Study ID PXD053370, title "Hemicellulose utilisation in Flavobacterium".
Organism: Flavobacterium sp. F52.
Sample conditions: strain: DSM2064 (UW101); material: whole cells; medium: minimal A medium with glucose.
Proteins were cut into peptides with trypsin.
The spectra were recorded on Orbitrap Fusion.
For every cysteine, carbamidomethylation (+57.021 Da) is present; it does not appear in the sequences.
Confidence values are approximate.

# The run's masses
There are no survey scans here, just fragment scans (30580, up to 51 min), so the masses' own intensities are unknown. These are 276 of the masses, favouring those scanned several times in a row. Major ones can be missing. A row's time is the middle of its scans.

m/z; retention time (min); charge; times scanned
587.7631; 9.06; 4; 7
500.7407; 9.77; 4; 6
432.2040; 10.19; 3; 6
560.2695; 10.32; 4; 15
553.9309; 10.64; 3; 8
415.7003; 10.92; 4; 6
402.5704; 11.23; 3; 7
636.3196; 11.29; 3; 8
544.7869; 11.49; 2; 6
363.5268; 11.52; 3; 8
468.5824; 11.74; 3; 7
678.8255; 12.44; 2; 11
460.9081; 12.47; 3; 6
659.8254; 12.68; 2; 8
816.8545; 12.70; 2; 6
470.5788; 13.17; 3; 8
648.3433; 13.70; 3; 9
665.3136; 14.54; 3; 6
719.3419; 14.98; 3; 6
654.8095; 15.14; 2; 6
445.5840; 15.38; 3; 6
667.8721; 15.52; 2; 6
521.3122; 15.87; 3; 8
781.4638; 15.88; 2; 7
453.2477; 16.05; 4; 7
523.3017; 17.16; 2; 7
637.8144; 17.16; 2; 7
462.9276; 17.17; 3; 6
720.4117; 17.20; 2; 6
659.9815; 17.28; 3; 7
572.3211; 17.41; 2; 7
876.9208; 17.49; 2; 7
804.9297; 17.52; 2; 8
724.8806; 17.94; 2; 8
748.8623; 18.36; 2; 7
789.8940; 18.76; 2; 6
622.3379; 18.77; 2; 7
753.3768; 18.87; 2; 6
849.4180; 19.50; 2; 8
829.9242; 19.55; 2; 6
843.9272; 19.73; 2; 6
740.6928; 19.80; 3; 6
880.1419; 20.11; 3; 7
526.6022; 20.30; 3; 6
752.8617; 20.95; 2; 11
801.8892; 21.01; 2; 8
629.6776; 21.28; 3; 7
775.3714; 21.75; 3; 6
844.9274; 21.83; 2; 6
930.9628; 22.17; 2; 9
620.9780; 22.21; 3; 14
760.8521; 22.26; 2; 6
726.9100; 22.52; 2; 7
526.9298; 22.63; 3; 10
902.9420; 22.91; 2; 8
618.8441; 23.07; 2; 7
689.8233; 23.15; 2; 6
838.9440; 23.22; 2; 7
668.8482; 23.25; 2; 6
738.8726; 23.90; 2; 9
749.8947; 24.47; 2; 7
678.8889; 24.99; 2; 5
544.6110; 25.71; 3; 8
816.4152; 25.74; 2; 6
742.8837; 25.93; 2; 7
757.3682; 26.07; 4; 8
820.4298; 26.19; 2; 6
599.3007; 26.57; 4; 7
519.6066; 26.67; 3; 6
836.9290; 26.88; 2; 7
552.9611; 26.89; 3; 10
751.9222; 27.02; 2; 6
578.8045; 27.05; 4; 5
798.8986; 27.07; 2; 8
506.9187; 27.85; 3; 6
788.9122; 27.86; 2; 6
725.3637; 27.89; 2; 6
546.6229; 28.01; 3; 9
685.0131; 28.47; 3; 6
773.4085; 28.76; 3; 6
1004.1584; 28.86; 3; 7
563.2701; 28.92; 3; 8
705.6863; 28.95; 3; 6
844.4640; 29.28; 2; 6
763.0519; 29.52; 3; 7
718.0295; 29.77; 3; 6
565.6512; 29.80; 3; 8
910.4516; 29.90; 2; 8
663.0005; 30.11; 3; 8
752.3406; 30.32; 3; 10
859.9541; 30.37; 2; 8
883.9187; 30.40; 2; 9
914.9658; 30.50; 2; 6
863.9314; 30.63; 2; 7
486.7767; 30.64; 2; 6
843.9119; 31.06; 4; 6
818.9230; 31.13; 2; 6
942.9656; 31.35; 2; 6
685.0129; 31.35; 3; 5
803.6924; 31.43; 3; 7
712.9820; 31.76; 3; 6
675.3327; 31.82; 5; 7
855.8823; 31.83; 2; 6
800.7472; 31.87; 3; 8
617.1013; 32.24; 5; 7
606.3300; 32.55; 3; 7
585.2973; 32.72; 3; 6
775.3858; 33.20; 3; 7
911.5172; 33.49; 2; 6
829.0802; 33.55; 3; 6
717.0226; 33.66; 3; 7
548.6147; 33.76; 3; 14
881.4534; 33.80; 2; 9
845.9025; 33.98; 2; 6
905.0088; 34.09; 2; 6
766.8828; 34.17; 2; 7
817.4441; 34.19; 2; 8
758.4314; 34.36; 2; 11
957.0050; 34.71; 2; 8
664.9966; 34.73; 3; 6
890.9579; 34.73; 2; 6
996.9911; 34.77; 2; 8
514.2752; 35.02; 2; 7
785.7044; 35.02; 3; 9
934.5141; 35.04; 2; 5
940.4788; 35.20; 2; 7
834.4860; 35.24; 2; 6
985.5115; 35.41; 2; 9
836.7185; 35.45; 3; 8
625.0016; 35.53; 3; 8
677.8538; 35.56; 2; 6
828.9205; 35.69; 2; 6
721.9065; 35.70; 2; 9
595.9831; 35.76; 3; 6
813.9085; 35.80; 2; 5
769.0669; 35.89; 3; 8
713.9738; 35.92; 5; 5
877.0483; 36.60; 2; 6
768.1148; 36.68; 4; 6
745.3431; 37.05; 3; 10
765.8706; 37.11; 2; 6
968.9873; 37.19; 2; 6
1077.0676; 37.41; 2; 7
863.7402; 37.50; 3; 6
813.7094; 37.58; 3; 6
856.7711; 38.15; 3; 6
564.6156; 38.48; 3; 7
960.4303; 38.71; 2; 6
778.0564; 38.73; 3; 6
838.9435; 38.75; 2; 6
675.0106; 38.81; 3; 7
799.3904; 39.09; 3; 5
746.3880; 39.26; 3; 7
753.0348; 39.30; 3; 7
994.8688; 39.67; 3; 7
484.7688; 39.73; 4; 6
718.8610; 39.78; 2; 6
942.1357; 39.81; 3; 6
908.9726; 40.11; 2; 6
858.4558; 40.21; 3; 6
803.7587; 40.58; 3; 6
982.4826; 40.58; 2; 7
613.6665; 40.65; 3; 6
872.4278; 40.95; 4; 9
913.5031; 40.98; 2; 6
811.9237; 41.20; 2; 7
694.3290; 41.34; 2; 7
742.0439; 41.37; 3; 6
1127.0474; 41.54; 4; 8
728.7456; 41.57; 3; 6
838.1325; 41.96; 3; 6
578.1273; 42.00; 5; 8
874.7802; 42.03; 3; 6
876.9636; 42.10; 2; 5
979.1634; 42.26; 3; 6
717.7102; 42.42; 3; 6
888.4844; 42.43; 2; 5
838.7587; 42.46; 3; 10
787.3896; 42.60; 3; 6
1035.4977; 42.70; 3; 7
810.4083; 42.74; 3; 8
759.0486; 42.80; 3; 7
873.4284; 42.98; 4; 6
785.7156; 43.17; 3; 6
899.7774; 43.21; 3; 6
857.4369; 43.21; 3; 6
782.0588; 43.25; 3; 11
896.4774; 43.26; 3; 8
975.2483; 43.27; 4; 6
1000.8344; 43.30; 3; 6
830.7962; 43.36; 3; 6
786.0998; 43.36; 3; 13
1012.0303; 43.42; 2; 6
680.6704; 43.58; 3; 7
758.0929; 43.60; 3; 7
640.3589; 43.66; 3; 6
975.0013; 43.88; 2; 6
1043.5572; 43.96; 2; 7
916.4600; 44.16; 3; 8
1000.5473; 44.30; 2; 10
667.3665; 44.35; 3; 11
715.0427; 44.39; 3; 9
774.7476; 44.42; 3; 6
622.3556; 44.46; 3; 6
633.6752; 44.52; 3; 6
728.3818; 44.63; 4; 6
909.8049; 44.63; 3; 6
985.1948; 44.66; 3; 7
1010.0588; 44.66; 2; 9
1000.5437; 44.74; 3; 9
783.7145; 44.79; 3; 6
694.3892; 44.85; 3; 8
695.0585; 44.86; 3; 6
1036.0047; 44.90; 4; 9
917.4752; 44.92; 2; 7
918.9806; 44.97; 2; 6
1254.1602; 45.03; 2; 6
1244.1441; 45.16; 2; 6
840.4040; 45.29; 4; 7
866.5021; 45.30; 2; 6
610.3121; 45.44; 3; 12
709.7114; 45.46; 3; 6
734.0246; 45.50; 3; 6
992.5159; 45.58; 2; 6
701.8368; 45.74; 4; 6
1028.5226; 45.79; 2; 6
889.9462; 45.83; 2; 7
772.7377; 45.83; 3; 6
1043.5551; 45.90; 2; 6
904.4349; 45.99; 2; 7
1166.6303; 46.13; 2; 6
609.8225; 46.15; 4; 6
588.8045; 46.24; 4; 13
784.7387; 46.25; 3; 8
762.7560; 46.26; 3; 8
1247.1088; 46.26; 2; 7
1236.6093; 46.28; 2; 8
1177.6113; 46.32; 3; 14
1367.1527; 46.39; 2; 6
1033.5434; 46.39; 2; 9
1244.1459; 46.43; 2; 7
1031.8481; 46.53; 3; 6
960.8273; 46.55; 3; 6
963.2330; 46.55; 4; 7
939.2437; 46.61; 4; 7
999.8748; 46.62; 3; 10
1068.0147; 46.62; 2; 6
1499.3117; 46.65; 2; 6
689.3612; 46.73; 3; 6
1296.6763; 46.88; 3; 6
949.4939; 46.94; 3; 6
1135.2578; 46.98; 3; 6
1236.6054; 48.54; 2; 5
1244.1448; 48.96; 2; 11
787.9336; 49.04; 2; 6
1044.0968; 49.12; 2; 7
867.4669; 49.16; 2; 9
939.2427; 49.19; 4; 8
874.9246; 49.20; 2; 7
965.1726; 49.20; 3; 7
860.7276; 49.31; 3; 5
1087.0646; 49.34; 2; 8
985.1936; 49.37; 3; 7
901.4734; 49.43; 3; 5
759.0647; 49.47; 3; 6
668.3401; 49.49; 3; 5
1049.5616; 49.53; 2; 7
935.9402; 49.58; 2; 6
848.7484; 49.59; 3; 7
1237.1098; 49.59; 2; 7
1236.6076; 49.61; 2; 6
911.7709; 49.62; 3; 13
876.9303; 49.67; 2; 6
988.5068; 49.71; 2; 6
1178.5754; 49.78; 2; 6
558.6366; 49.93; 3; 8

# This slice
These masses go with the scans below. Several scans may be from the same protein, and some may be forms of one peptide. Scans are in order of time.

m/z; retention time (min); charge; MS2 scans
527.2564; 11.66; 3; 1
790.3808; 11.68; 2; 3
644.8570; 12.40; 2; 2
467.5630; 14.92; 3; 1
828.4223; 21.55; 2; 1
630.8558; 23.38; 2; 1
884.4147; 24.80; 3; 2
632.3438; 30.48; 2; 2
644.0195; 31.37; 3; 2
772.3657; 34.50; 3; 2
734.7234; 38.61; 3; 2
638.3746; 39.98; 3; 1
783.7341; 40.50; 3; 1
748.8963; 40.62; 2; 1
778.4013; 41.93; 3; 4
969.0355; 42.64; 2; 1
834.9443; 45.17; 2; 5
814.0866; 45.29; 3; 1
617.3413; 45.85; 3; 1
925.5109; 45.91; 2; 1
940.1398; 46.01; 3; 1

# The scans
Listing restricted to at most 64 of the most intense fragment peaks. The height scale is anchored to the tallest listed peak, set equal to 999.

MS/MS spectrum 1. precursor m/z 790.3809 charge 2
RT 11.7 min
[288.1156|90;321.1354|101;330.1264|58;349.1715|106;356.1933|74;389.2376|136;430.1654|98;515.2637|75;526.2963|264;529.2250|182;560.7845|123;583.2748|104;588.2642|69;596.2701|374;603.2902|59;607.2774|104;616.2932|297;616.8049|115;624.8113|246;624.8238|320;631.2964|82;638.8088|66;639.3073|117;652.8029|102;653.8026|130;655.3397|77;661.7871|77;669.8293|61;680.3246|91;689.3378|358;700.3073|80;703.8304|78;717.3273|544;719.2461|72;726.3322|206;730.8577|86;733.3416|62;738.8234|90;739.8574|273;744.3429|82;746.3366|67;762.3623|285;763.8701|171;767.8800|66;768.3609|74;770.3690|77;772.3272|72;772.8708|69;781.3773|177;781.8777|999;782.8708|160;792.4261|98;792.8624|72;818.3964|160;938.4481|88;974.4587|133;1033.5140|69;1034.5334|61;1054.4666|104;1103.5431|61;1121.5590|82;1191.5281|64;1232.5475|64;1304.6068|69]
What it could be: {"TTEQSSKYEHLEK": "very high"}
Peak assignments: 389.24 y3 | 526.30 y4 | 655.34 y5 | 818.40 y6 | 560.78 y9^2 | 624.81 y10^2 | 689.34 y11^2 | 739.86 y12^2 | 762.36 b7 | 1054.47 b9 | 1191.53 b10 | 596.27 b10^2 | 1304.61 b11 | 652.80 b11^2 | 717.33 b12^2 | 1103.54 y9-17 | 616.29 y10-17^2 | 680.32 y11-18^2 | 730.86 y12-18^2 | 529.23 b5-18 | 744.34 b7-18 | 781.38 precursor-18^2 | 781.88 precursor-17^2

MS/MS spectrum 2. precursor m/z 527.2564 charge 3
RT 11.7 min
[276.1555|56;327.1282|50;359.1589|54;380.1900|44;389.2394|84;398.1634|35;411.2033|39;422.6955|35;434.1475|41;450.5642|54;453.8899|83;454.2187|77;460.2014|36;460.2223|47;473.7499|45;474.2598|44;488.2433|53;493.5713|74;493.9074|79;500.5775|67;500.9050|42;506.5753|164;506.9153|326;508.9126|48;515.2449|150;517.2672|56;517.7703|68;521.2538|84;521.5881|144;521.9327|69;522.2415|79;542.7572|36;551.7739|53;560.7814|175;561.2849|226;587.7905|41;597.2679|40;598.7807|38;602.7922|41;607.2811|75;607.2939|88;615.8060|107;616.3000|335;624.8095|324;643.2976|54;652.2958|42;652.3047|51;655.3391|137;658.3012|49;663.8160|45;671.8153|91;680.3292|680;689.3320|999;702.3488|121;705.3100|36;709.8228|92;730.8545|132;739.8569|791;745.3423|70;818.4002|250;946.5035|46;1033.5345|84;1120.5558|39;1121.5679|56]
Same neutral mass as scan 1, in a different charge state and at about the same time. Shared peaks include scan 1's y3, y5, y6, y9^2, y10^2, y11^2 and y12^2.
What it could be: {"TTEQSSKYEHLEK": "very high"}
Peak assignments: 276.16 y2 | 389.24 y3 | 655.34 y5 | 818.40 y6 | 946.50 y7 | 473.75 y7^2 | 1033.53 y8 | 517.27 y8^2 | 1120.56 y9 | 560.78 y9^2 | 624.81 y10^2 | 689.33 y11^2 | 739.86 y12^2 | 493.57 y12^3 | 460.20 b4 | 551.77 y9-18^2 | 615.81 y10-18^2 | 616.30 y10-17^2 | 680.33 y11-18^2 | 730.85 y12-18^2 | 745.34 b7-17 | 521.25 precursor-18^3 | 521.59 precursor-17^3 | 380.19 int. EHL | 493.91 y12^3 13C | 517.77 y8^2 13C | 561.28 y9^2 13C

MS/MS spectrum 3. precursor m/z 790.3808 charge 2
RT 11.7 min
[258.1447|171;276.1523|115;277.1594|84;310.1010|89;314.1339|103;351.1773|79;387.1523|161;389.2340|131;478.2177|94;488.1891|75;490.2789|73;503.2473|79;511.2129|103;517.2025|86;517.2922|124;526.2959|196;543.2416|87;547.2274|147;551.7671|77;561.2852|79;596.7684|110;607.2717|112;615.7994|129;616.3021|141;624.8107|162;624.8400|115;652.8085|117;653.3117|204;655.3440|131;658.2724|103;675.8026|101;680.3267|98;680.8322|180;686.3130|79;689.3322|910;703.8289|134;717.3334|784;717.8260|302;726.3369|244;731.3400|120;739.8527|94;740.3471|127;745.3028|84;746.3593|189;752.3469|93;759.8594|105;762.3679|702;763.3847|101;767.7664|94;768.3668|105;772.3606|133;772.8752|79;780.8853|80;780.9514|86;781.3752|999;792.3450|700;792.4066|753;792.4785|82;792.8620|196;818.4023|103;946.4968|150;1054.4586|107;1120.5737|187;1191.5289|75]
The same precursor as scan 1 and at about the same time. The peaks in common include scan 1's b12^2, y3, y4, y5, y6, y10^2, y11^2 and y12^2.
What it could be: {"TTEQSSKYEHLEK": "very high"}
Peak assignments: 276.15 y2 | 389.23 y3 | 526.30 y4 | 655.34 y5 | 818.40 y6 | 946.50 y7 | 1120.57 y9 | 624.81 y10^2 | 689.33 y11^2 | 739.85 y12^2 | 547.23 b5 | 762.37 b7 | 1054.46 b9 | 1191.53 b10 | 652.81 b11^2 | 717.33 b12^2 | 258.14 y2-18 | 615.80 y10-18^2 | 616.30 y10-17^2 | 680.33 y11-18^2 | 680.83 y11-17^2 | 731.34 y12-17^2 | 314.13 b3-18 | 781.38 precursor-18^2

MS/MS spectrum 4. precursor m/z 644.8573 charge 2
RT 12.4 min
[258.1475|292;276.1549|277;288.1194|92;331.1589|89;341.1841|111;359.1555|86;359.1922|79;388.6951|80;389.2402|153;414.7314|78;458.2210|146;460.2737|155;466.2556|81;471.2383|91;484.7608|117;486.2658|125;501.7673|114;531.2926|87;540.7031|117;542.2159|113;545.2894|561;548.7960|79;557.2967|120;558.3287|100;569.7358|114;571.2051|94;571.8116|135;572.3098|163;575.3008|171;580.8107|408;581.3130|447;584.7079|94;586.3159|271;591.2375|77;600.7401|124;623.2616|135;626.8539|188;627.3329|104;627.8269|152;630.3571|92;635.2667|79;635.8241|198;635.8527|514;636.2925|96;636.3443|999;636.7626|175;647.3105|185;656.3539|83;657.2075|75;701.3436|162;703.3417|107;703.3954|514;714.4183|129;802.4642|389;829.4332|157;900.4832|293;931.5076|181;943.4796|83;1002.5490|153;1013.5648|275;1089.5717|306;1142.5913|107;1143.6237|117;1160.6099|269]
What it could be: {"KASAEVKDALEK": "very high"}
Peak assignments: 276.15 y2 | 389.24 y3 | 460.27 y4 | 575.30 y5 | 703.40 y6 | 802.46 y7 | 931.51 y8 | 466.26 y8^2 | 1002.55 y9 | 501.77 y9^2 | 1089.57 y10 | 545.29 y10^2 | 1160.61 y11 | 580.81 y11^2 | 586.32 b6 | 714.42 b7 | 829.43 b8 | 900.48 b9 | 1013.56 b10 | 1142.59 b11 | 571.81 b11^2 | 258.15 y2-18 | 557.30 y5-18 | 341.18 b4-17 | 635.85 precursor-18^2 | 636.34 precursor-17^2 | 288.12 int. SAE | 359.16 int. ASAE | 572.31 b11^2 13C | 581.31 y11^2 13C

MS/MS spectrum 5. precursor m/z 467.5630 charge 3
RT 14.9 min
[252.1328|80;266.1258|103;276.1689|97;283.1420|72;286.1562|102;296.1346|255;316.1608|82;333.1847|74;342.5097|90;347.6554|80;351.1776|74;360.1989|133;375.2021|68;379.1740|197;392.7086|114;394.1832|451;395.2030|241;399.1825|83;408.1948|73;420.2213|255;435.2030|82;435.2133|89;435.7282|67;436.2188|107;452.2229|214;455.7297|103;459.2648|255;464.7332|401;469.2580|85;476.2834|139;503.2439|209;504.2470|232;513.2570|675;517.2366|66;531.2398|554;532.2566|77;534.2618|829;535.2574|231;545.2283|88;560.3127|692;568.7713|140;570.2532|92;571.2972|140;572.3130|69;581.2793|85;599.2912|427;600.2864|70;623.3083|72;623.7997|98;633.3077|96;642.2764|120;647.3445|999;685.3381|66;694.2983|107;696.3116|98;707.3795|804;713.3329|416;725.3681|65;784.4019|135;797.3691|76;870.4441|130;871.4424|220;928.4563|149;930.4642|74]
What it could be: {"HQGAHYFTVGQR": "very high"}
Peak assignments: 360.20 y3 | 459.26 y4 | 560.31 y5 | 707.38 y6 | 870.44 y7 | 435.73 y7^2 | 504.25 y8^2 | 266.13 b2 | 394.18 b4 | 531.24 b5 | 694.30 b6 | 347.66 b6^2 | 623.31 y11-18^2 | 623.80 y11-17^2 | 503.24 a5
Apparently also in the isolation window: TGHVGFNEPGSHINSGTR, charge 4, m/z 467.48; its peaks: 296.13 b3 | 333.18 y3 | 395.20 b4 | 420.22 y4 | 452.22 b5 | 534.26 y5 | 599.29 b6 | 647.34 y6 | 713.33 b7 | 784.40 y7 | 928.46 y9

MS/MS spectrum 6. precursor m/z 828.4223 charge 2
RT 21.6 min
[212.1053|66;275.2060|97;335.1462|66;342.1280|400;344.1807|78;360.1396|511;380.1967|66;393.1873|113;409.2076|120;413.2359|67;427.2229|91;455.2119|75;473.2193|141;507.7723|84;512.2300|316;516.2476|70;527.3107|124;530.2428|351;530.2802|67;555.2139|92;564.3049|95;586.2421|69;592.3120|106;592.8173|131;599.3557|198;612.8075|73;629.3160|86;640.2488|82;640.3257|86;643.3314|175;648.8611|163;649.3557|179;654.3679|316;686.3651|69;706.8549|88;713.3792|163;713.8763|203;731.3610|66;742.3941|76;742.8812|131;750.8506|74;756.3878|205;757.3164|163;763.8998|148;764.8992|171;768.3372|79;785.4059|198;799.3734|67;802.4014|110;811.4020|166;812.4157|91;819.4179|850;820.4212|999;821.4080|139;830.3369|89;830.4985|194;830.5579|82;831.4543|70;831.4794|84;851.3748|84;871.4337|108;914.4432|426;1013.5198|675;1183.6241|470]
What it could be: {"ETEIGIVEMGANHKK": "very high"}
Peak assignments: 275.21 y2 | 654.37 y6 | 785.41 y7 | 914.44 y8 | 1013.52 y9 | 1183.62 y11 | 592.31 y11^2 | 648.86 y12^2 | 713.38 y13^2 | 763.90 y14^2 | 360.14 b3 | 473.22 b4 | 530.24 b5 | 643.33 b6 | 742.39 b7 | 871.43 b8 | 342.13 b3-18 | 455.21 b4-18 | 512.23 b5-18 | 819.42 precursor-18^2 | 344.18 int. TEI | 413.24 int. EIGI | 592.82 y11^2 13C | 713.88 y13^2 13C

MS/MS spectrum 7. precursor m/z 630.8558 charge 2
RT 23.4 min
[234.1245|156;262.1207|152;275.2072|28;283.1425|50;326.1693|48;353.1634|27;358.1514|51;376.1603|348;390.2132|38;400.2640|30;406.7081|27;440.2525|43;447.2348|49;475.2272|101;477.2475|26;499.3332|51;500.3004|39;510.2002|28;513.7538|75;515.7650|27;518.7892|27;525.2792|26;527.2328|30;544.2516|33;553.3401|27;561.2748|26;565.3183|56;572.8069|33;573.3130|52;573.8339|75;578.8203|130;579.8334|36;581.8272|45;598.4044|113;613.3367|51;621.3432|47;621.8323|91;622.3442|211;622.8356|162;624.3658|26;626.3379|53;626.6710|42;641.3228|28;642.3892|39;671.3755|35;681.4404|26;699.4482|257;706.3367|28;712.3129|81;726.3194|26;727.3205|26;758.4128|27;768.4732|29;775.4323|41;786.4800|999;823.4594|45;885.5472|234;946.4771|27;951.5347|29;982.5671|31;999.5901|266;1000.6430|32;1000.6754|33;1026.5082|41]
What it could be: {"NFNVSTVVRPK": "very high"}
Peak assignments: 400.26 y3 | 499.33 y4 | 598.40 y5 | 699.45 y6 | 786.48 y7 | 885.55 y8 | 999.59 y9 | 500.30 y9^2 | 573.83 y10^2 | 262.12 b2 | 376.16 b3 | 475.23 b4 | 681.44 y6-18 | 768.47 y7-18 | 982.57 y9-17 | 565.32 y10-17^2 | 358.15 b3-18 | 544.25 b5-18 | 234.12 a2 | 447.23 a4 | 622.34 precursor-17^2

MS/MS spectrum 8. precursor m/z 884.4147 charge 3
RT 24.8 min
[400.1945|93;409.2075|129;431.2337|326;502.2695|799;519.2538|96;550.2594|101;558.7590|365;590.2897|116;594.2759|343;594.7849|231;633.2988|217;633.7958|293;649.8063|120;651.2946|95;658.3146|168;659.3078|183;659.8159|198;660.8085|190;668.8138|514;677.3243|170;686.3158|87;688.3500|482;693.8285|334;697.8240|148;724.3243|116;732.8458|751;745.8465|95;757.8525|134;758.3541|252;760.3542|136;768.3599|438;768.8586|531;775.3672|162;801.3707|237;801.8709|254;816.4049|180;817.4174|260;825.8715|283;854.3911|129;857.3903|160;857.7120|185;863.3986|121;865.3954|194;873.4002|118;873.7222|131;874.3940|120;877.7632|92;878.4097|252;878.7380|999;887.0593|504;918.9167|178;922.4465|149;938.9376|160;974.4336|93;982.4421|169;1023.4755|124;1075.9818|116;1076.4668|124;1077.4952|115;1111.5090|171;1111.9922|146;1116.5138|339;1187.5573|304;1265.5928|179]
What it could be: none found
Some peaks fit a peptide that may have been co-isolated: FKQDAANFQSQAQANGQQWAQQR, charge 3, m/z 884.09; its peaks: 431.23 y3 | 502.27 y4 | 519.25 b4 | 590.29 b5 | 688.35 y5 | 922.45 b8 | 1265.59 b11

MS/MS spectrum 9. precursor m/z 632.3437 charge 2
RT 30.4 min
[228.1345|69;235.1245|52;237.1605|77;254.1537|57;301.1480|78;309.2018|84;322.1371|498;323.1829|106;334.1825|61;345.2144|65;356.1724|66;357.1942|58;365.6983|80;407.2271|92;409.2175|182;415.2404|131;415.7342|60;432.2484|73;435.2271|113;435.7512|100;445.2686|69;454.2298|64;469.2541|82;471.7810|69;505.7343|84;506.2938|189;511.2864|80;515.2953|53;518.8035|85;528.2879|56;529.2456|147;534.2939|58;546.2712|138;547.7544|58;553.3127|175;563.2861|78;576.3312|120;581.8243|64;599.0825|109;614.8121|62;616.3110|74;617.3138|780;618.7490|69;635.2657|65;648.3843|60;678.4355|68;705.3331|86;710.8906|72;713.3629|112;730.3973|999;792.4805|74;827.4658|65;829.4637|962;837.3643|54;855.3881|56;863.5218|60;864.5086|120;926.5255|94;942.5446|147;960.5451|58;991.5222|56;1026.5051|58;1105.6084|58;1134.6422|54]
What it could be: {"TGYIVLAHFSR": "very high"}
Peak assignments: 409.22 y3 | 546.27 y4 | 617.31 y5 | 730.40 y6 | 365.70 y6^2 | 829.46 y7 | 415.24 y7^2 | 942.54 y8 | 471.78 y8^2 | 1105.61 y9 | 553.31 y9^2 | 581.82 y10^2 | 322.14 b3 | 435.23 b4 | 534.29 b5 | 529.25 y4-17 | 713.36 y6-17 | 357.19 y6-17^2 | 407.23 a4 | 506.29 a5 | 356.17 int. AHF | 469.25 int. LAHF

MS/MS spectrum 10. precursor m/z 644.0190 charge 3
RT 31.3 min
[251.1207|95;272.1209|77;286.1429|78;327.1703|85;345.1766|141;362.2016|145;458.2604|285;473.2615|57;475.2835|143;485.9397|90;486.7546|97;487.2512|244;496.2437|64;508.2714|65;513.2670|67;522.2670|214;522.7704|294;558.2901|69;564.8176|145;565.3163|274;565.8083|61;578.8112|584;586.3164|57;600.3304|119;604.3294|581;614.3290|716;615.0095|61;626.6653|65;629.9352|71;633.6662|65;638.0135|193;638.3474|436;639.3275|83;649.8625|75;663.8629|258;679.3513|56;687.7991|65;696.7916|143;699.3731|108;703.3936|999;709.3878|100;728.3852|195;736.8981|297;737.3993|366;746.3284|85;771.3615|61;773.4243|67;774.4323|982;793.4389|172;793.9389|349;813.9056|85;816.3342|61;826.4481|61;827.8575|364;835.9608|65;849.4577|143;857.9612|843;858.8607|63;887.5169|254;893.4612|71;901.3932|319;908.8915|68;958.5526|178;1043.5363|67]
What it could be: {"SKELGEKAEALAVELTNK": "very high"}
Peak assignments: 362.20 y3 | 475.28 y4 | 604.33 y5 | 703.39 y6 | 774.43 y7 | 887.52 y8 | 958.55 y9 | 736.90 y14^2 | 793.44 y15^2 | 857.96 y16^2 | 615.01 y17^3 | 345.18 b3 | 458.26 b4 | 486.75 b9^2 | 1043.54 b10 | 522.27 b10^2 | 578.81 b11^2 | 614.33 b12^2 | 663.86 b13^2 | 728.39 b14^2 | 586.32 y5-18 | 513.27 b10-18^2 | 826.45 b16-18^2 | 638.01 precursor-18^3 | 638.35 precursor-17^3 | 272.12 int. AEA | 737.40 y14^2 13C

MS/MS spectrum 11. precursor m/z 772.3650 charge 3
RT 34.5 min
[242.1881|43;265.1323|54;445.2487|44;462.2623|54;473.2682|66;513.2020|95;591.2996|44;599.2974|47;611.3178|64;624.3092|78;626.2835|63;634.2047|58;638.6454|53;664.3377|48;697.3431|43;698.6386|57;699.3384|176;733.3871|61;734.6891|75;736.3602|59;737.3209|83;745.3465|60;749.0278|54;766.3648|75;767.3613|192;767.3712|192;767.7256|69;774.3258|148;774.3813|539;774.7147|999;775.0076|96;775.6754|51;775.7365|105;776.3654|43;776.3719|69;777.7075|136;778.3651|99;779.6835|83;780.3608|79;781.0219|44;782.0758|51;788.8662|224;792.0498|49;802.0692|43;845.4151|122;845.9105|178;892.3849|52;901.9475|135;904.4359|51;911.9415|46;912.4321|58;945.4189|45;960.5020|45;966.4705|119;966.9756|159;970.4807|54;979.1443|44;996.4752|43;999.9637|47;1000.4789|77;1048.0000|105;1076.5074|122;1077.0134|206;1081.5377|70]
What it could be: {"YGYEIISEHQEDNYINSLK": "high"}
Peak assignments: 966.47 y8 | 745.35 y12^2 | 788.87 y13^2 | 845.42 y14^2 | 901.95 y15^2 | 1048.00 y17^2 | 1076.51 y18^2 | 513.20 b4 | 626.28 b5 | 242.19 y2-18 | 780.36 y13-17^2 | 766.36 precursor-18^3 | 845.91 y14^2 13C | 1077.01 y18^2 13C

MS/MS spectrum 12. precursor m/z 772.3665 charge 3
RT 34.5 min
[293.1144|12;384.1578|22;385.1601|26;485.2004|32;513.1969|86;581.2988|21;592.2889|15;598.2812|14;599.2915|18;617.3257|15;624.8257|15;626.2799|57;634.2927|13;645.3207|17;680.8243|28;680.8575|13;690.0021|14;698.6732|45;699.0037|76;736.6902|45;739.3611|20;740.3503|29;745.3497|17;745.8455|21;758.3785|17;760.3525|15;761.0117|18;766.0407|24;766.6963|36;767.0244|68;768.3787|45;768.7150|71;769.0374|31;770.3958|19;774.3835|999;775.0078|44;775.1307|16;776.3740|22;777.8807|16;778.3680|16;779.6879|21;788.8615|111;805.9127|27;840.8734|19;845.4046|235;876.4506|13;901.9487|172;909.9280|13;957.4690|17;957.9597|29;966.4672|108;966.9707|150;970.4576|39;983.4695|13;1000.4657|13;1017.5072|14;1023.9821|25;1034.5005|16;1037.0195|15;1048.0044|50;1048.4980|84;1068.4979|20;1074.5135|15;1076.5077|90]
Same precursor as scan 11 and at about the same time. Shared peaks include scan 11's b4, b5, y12^2, y13^2, y14^2, y15^2, y17^2 and y18^2.
What it could be: {"YGYEIISEHQEDNYINSLK": "high"}
Peak assignments: 680.82 y11^2 | 745.35 y12^2 | 788.86 y13^2 | 845.40 y14^2 | 901.95 y15^2 | 966.47 y16^2 | 1048.00 y17^2 | 699.00 y17^3 | 1076.51 y18^2 | 384.16 b3 | 513.20 b4 | 626.28 b5 | 739.36 b6 | 957.47 y16-18^2 | 957.96 y16-17^2 | 485.20 a4 | 598.28 a5 | 766.70 precursor-17^3 | 745.85 y12^2 13C | 767.02 precursor-17^3 13C | 966.97 y16^2 13C | 1048.50 y17^2 13C

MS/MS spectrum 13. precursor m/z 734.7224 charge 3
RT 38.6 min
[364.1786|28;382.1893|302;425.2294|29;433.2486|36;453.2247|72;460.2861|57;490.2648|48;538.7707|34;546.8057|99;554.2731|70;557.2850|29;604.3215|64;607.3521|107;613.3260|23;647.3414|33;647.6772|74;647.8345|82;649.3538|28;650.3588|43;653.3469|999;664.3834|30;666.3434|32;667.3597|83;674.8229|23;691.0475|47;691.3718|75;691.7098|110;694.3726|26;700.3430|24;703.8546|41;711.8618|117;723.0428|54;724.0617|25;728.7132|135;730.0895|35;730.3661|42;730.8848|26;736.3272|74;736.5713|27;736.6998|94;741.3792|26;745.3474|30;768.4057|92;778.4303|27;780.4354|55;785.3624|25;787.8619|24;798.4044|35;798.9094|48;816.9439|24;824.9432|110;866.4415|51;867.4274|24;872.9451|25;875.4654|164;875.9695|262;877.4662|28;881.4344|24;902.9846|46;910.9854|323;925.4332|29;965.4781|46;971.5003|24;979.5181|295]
What it could be: {"MIHATILQSDLDKEFSVVR": "very high"}
Peak assignments: 460.29 y4 | 607.35 y5 | 979.52 y8 | 490.26 y8^2 | 546.81 y9^2 | 604.32 y10^2 | 647.83 y11^2 | 711.86 y12^2 | 768.41 y13^2 | 824.94 y14^2 | 875.47 y15^2 | 910.99 y16^2 | 653.35 y17^3 | 382.19 b3 | 453.22 b4 | 554.27 b5 | 667.36 b6 | 780.44 b7 | 798.40 b14^2 | 364.18 b3-18 | 649.35 b6-18 | 425.23 a4 | 728.71 precursor-18^3 | 798.91 b14^2 13C | 875.97 y15^2 13C

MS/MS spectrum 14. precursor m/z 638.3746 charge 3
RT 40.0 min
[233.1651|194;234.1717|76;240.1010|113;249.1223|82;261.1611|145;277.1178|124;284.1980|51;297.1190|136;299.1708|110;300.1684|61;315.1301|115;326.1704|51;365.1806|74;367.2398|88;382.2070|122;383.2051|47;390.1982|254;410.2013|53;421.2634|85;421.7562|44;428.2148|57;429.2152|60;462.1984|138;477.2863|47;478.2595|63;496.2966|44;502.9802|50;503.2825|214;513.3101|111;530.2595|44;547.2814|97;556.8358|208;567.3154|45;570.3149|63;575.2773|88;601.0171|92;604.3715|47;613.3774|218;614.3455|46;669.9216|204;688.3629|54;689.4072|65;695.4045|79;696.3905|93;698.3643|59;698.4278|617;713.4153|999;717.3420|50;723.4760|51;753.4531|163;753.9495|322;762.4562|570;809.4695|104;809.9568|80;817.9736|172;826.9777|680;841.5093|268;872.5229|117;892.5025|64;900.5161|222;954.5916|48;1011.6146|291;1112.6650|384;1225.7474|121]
What it could be: {"LFEQGIITGIKPILNEK": "very high"}
Peak assignments: 503.28 y4 | 713.42 y6 | 841.51 y7 | 421.26 y7^2 | 954.59 y8 | 1011.61 y9 | 1112.67 y10 | 556.84 y10^2 | 1225.75 y11 | 613.38 y11^2 | 669.92 y12^2 | 698.43 y13^2 | 826.98 y15^2 | 900.52 y16^2 | 261.16 b2 | 390.20 b3 | 575.28 b5 | 688.36 b6 | 762.46 b14^2 | 300.17 y5-17^2 | 695.40 y6-18 | 696.39 y6-17 | 604.37 y11-18^2 | 817.97 y15-18^2 | 753.45 b14-18^2 | 753.95 b14-17^2 | 233.17 a2 | 547.28 a5 | 249.12 int. FE-28 | 277.12 int. FE | 284.20 int. GII | 297.12 int. EQG-18 | 299.17 int. QGI | 315.13 int. EQG | 428.21 int. EQGI | 462.20 int. FEQG

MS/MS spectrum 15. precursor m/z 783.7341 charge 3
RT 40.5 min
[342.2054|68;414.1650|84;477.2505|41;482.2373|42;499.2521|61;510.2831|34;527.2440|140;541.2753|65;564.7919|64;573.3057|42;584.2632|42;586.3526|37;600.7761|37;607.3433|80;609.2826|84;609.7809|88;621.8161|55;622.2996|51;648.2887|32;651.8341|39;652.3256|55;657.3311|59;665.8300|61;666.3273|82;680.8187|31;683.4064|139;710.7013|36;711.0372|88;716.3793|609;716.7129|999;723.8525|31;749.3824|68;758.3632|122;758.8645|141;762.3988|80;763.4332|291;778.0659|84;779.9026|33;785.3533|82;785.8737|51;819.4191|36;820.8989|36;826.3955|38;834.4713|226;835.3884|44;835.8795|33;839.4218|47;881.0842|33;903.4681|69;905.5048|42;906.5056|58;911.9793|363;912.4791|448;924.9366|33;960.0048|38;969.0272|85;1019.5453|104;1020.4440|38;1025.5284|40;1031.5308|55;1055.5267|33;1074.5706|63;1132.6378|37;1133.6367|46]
What it could be: {"SDPNIGKNPM(ox)FLNAAGVFDVVK": "very high"}
Peak assignments: 607.34 y5 | 763.43 y7 | 834.47 y8 | 905.50 y9 | 1019.55 y10 | 510.28 y10^2 | 1132.64 y11 | 762.40 y14^2 | 819.42 y15^2 | 911.98 y17^2 | 1025.53 y19^2 | 716.38 y20^3 | 414.17 b4 | 527.24 b5 | 584.26 b6 | 826.40 b8 | 609.28 b11^2 | 665.83 b12^2 | 758.36 b14^2 | 903.47 y17-17^2 | 960.00 y18-17^2 | 600.78 b11-17^2 | 499.25 a5 | 778.07 precursor-17^3 | 609.78 b11^2 13C | 666.33 b12^2 13C | 716.71 y20^3 13C | 758.86 b14^2 13C | 912.48 y17^2 13C | 1133.64 y11 13C

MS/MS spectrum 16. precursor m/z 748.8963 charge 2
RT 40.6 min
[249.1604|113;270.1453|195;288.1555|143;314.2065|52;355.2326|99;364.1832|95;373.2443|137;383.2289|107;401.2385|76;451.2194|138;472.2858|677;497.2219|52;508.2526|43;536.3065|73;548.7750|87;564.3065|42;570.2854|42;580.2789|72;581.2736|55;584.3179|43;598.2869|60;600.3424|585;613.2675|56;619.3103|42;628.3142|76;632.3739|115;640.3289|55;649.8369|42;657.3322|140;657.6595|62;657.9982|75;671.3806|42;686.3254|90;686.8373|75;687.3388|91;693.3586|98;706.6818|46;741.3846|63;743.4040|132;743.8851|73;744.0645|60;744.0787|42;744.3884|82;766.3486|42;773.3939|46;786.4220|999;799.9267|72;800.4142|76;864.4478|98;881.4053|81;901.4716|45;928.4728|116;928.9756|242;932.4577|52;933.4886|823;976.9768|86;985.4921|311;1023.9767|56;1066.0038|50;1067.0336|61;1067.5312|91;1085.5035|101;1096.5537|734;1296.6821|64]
What it could be: {"ISSIYFWQPTVR": "very high"}
Peak assignments: 472.29 y4 | 600.34 y5 | 786.42 y6 | 933.49 y7 | 1096.55 y8 | 548.78 y8^2 | 1296.68 y10 | 288.16 b3 | 401.24 b4 | 564.31 b5 | 640.33 y10-17^2 | 270.15 b3-18 | 383.23 b4-18 | 693.36 b6-18 | 373.24 a4 | 536.31 a5 | 364.18 int. SIY | 451.22 int. SSIY

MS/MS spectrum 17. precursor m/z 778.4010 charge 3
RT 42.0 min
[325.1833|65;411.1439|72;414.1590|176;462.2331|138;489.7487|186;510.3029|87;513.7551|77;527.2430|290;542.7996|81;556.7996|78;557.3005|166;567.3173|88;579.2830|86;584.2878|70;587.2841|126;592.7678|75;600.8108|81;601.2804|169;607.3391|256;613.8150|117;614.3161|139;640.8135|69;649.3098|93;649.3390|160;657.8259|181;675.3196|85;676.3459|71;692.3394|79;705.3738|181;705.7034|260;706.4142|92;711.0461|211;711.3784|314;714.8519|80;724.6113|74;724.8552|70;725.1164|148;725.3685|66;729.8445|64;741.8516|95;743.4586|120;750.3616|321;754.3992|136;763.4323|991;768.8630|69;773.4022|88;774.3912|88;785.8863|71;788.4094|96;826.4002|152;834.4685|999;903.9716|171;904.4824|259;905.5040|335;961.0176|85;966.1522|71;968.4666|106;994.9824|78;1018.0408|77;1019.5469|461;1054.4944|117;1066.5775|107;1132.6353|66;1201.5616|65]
Compared with scan 15, the neutral mass is about 16.00 Da lighter. Recurring here: scan 15's b5, b8, y5, y7, y8, y9, y10 and y11. Shifted by that mass, divided by the ion's charge: that scan's b11^2 to 601.28, b12^2 to 657.83, b14^2 to 750.36, y14^2 to 754.40, y17^2 to 903.97.
What it could be: {"SDPNIGKNPMFLNAAGVFDVVK": "very high"}
Peak assignments: 607.34 y5 | 706.41 y6 | 763.43 y7 | 834.47 y8 | 905.50 y9 | 1019.55 y10 | 1132.64 y11 | 754.40 y14^2 | 903.97 y17^2 | 711.05 y20^3 | 414.16 b4 | 527.24 b5 | 826.40 b8 | 462.23 b9^2 | 1054.49 b10 | 1201.56 b11 | 601.28 b11^2 | 657.83 b12^2 | 714.85 b13^2 | 750.36 b14^2 | 785.89 b15^2 | 994.98 b19^2 | 592.77 b11-17^2 | 649.31 b12-17^2 | 741.85 b14-17^2 | 325.18 int. PNI | 510.30 int. PNIGK | 711.38 y20^3 13C

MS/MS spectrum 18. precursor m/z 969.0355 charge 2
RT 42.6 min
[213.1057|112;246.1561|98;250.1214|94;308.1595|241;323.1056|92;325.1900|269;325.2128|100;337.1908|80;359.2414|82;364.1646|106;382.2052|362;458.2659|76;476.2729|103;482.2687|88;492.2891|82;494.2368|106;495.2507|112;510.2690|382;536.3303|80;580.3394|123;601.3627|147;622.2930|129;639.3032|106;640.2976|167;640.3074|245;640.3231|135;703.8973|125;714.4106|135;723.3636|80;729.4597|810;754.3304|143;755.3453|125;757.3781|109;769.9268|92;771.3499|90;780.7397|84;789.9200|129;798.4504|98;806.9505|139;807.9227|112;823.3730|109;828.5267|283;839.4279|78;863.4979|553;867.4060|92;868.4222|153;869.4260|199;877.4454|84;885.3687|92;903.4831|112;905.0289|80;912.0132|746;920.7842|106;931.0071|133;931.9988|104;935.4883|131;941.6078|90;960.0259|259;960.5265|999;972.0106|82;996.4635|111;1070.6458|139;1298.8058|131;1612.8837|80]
What it could be: {"NPLGQEDIEIVKEIIAR": "very high"}
Peak assignments: 246.16 y2 | 359.24 y3 | 601.36 y5 | 729.46 y6 | 828.53 y7 | 941.61 y8 | 1070.65 y9 | 714.41 y12^2 | 1612.88 y14 | 806.95 y14^2 | 863.50 y15^2 | 912.01 y16^2 | 325.19 b3 | 382.21 b4 | 510.27 b5 | 639.30 b6 | 754.33 b7 | 867.41 b8 | 996.46 b9 | 789.92 b14^2 | 769.93 y13-17^2 | 798.45 y14-17^2 | 308.16 b3-17 | 622.29 b6-17 | 482.27 a5 | 839.43 a8 | 960.03 precursor-18^2 | 960.53 precursor-17^2

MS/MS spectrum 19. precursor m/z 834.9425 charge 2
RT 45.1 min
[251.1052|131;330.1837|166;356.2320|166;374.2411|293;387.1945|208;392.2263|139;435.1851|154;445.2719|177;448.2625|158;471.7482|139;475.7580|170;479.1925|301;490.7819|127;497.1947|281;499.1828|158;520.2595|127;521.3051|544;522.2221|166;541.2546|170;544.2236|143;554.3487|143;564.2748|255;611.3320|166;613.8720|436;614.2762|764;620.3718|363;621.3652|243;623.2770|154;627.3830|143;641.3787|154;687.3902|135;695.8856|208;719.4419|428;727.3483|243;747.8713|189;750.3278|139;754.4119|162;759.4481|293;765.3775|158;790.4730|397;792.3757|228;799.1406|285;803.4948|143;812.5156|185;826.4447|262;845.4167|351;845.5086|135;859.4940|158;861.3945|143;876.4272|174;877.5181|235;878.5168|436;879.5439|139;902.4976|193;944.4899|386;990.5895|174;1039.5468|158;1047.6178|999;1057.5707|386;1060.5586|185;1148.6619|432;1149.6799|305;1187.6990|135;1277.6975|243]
What it could be: {"DYIETGLSAVVFGLGK": "very high"}
Peak assignments: 374.24 y4 | 521.31 y5 | 620.37 y6 | 719.44 y7 | 790.47 y8 | 877.52 y9 | 990.59 y10 | 1047.62 y11 | 1148.66 y12 | 1277.70 y13 | 792.38 b7 | 859.49 y9-18 | 687.39 y14-17^2 | 861.39 b8-18 | 251.11 a2 | 826.44 precursor-17^2

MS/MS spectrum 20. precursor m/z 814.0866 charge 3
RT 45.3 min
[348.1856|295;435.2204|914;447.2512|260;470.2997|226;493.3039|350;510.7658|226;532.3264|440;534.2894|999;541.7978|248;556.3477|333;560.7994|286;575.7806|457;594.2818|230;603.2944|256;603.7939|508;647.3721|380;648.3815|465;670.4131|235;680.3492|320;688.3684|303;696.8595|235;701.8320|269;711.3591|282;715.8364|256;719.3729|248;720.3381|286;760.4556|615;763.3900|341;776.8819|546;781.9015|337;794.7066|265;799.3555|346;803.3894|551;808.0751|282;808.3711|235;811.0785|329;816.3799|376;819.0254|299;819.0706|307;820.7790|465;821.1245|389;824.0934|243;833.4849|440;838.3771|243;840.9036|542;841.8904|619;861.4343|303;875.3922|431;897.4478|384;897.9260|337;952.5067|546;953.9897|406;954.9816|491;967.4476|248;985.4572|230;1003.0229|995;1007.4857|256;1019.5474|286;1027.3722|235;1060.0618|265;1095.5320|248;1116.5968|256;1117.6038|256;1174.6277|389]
What it could be: {"LKLDIANMLYDTCELIVSNSK": "high"}
Peak assignments: 348.19 y3 | 435.22 y4 | 534.29 y5 | 647.37 y6 | 760.46 y7 | 470.30 b4 | 840.90 b14^2 | 897.45 b15^2 | 953.99 b16^2 | 808.08 precursor-18^3

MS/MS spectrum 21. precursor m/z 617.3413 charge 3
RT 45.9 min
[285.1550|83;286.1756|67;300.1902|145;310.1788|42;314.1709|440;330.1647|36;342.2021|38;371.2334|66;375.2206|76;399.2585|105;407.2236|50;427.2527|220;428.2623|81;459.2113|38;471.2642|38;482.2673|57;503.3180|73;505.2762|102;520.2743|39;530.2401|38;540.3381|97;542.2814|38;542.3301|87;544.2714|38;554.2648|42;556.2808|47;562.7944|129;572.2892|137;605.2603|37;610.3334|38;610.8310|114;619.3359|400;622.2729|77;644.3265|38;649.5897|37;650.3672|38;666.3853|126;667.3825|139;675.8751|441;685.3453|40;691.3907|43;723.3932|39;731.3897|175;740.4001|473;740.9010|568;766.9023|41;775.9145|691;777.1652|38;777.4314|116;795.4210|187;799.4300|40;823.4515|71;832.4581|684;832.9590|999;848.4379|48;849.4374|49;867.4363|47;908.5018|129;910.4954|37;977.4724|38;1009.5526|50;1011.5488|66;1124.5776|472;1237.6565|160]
What it could be: {"SVIAEIIDTLEYKVEK": "low", "SVLAEIIDTLEYKVEK": "low"}
Mass alone cannot separate the I and L versions.
Peak assignments (first sequence): 375.22 y3 | 503.32 y4 | 666.39 y5 | 795.42 y6 | 908.50 y7 | 1009.55 y8 | 505.28 y8^2 | 1124.58 y9 | 562.79 y9^2 | 1237.66 y10 | 619.34 y10^2 | 675.88 y11^2 | 740.40 y12^2 | 775.91 y13^2 | 832.46 y14^2 | 300.19 b3 | 371.23 b4 | 610.33 y10-18^2 | 610.83 y10-17^2 | 731.39 y12-18^2 | 766.90 y13-18^2 | 482.27 b5-18 | 823.45 b8-18 | 314.17 int. IAE | 330.16 int. IDT | 342.20 int. IID | 427.25 int. IAEI | 520.27 int. EYKV | 740.90 y12^2 13C | 832.96 y14^2 13C

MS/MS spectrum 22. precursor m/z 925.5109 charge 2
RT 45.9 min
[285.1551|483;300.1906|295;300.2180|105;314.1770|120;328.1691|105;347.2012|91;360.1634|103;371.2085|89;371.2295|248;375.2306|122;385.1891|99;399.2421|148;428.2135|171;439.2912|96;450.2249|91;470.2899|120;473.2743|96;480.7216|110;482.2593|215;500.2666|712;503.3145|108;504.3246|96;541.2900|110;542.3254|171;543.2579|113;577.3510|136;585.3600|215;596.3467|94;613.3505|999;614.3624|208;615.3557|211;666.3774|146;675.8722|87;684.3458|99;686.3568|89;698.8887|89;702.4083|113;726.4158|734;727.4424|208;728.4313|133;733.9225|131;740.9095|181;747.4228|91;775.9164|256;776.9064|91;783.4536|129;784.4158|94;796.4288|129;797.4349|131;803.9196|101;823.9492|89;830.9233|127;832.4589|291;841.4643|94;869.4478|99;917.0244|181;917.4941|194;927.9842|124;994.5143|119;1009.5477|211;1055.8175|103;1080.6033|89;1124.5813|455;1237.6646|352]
What it could be: {"SVIAEIIDTLEYKVEK": "low", "SVLAEIIDTLEYKVEK": "low"}
Mass alone cannot separate the I and L versions.
Peak assignments (first sequence): 375.23 y3 | 503.31 y4 | 666.38 y5 | 1009.55 y8 | 1124.58 y9 | 1237.66 y10 | 675.87 y11^2 | 775.92 y13^2 | 832.46 y14^2 | 300.19 b3 | 371.23 b4 | 500.27 b5 | 613.35 b6 | 841.46 b8 | 823.95 y14-17^2 | 482.26 b5-18 | 585.36 a6

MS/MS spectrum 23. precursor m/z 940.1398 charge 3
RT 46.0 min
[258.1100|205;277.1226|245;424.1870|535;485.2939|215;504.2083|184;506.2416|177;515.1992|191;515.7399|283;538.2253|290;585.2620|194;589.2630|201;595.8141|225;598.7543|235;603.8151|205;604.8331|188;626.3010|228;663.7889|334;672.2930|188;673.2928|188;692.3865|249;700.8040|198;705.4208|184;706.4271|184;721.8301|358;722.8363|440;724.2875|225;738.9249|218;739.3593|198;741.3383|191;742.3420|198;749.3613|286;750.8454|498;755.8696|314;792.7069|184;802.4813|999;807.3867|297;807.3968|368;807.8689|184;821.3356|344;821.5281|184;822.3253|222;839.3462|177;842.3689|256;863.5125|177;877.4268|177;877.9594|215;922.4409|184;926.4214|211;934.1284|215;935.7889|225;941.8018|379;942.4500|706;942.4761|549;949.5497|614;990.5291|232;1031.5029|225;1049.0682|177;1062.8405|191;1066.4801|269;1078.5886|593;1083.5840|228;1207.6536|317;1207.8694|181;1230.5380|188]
What it could be: {"EFFNDSVNLYNVGIQEFPNFILAK": "high"}
Peak assignments: 705.42 y6 | 802.48 y7 | 949.55 y8 | 1078.59 y9 | 990.53 y17^2 | 1083.58 y19^2 | 277.12 b2 | 424.19 b3 | 538.23 b4 | 839.35 b7 | 1066.48 b9 | 821.34 b7-18 | 822.33 b7-17 | 934.13 precursor-18^3 | 506.24 int. FPNF

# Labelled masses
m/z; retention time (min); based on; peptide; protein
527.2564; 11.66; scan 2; TTEQSSKYEHLEK; -
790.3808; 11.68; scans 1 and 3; TTEQSSKYEHLEK; -
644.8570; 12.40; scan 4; KASAEVKDALEK; Carboxyl-terminal processing protease (A0ABY0LD16)
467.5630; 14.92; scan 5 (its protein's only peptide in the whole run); HQGAHYFTVGQR; mnmA (rests on one peptide)
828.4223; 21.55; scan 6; ETEIGIVEMGANHKK; -
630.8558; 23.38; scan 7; NFNVSTVVRPK; -
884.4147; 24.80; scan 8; no label; -
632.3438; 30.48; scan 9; TGYIVLAHFSR; Carboxyl-terminal processing protease (A0ABY0LD16)
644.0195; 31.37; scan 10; SKELGEKAEALAVELTNK; -
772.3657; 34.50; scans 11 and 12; YGYEIISEHQEDNYINSLK; -
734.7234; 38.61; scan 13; MIHATILQSDLDKEFSVVR; -
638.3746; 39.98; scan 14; LFEQGIITGIKPILNEK; -
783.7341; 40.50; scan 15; SDPNIGKNPM(ox)FLNAAGVFDVVK; -
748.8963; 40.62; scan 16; ISSIYFWQPTVR; -
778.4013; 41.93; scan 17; SDPNIGKNPMFLNAAGVFDVVK; -
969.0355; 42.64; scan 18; NPLGQEDIEIVKEIIAR; -
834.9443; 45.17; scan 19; DYIETGLSAVVFGLGK; -
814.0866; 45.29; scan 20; LKLDIANMLYDTCELIVSNSK; -
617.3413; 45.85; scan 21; SVIAEIIDTLEYKVEK (I or L uncertain); Mis12-Mtw1 protein family (A0A1G5JGD4)
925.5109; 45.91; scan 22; SVIAEIIDTLEYKVEK (I or L uncertain); Mis12-Mtw1 protein family (A0A1G5JGD4)
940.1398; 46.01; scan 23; EFFNDSVNLYNVGIQEFPNFILAK; -

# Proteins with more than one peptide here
- Scans 4 and 9: 2 peptides of Carboxyl-terminal processing protease (SAMN02927916_0938, A0ABY0LD16, Flavobacterium anhuiense). These scans cover residues 192-214 of its 545 residues.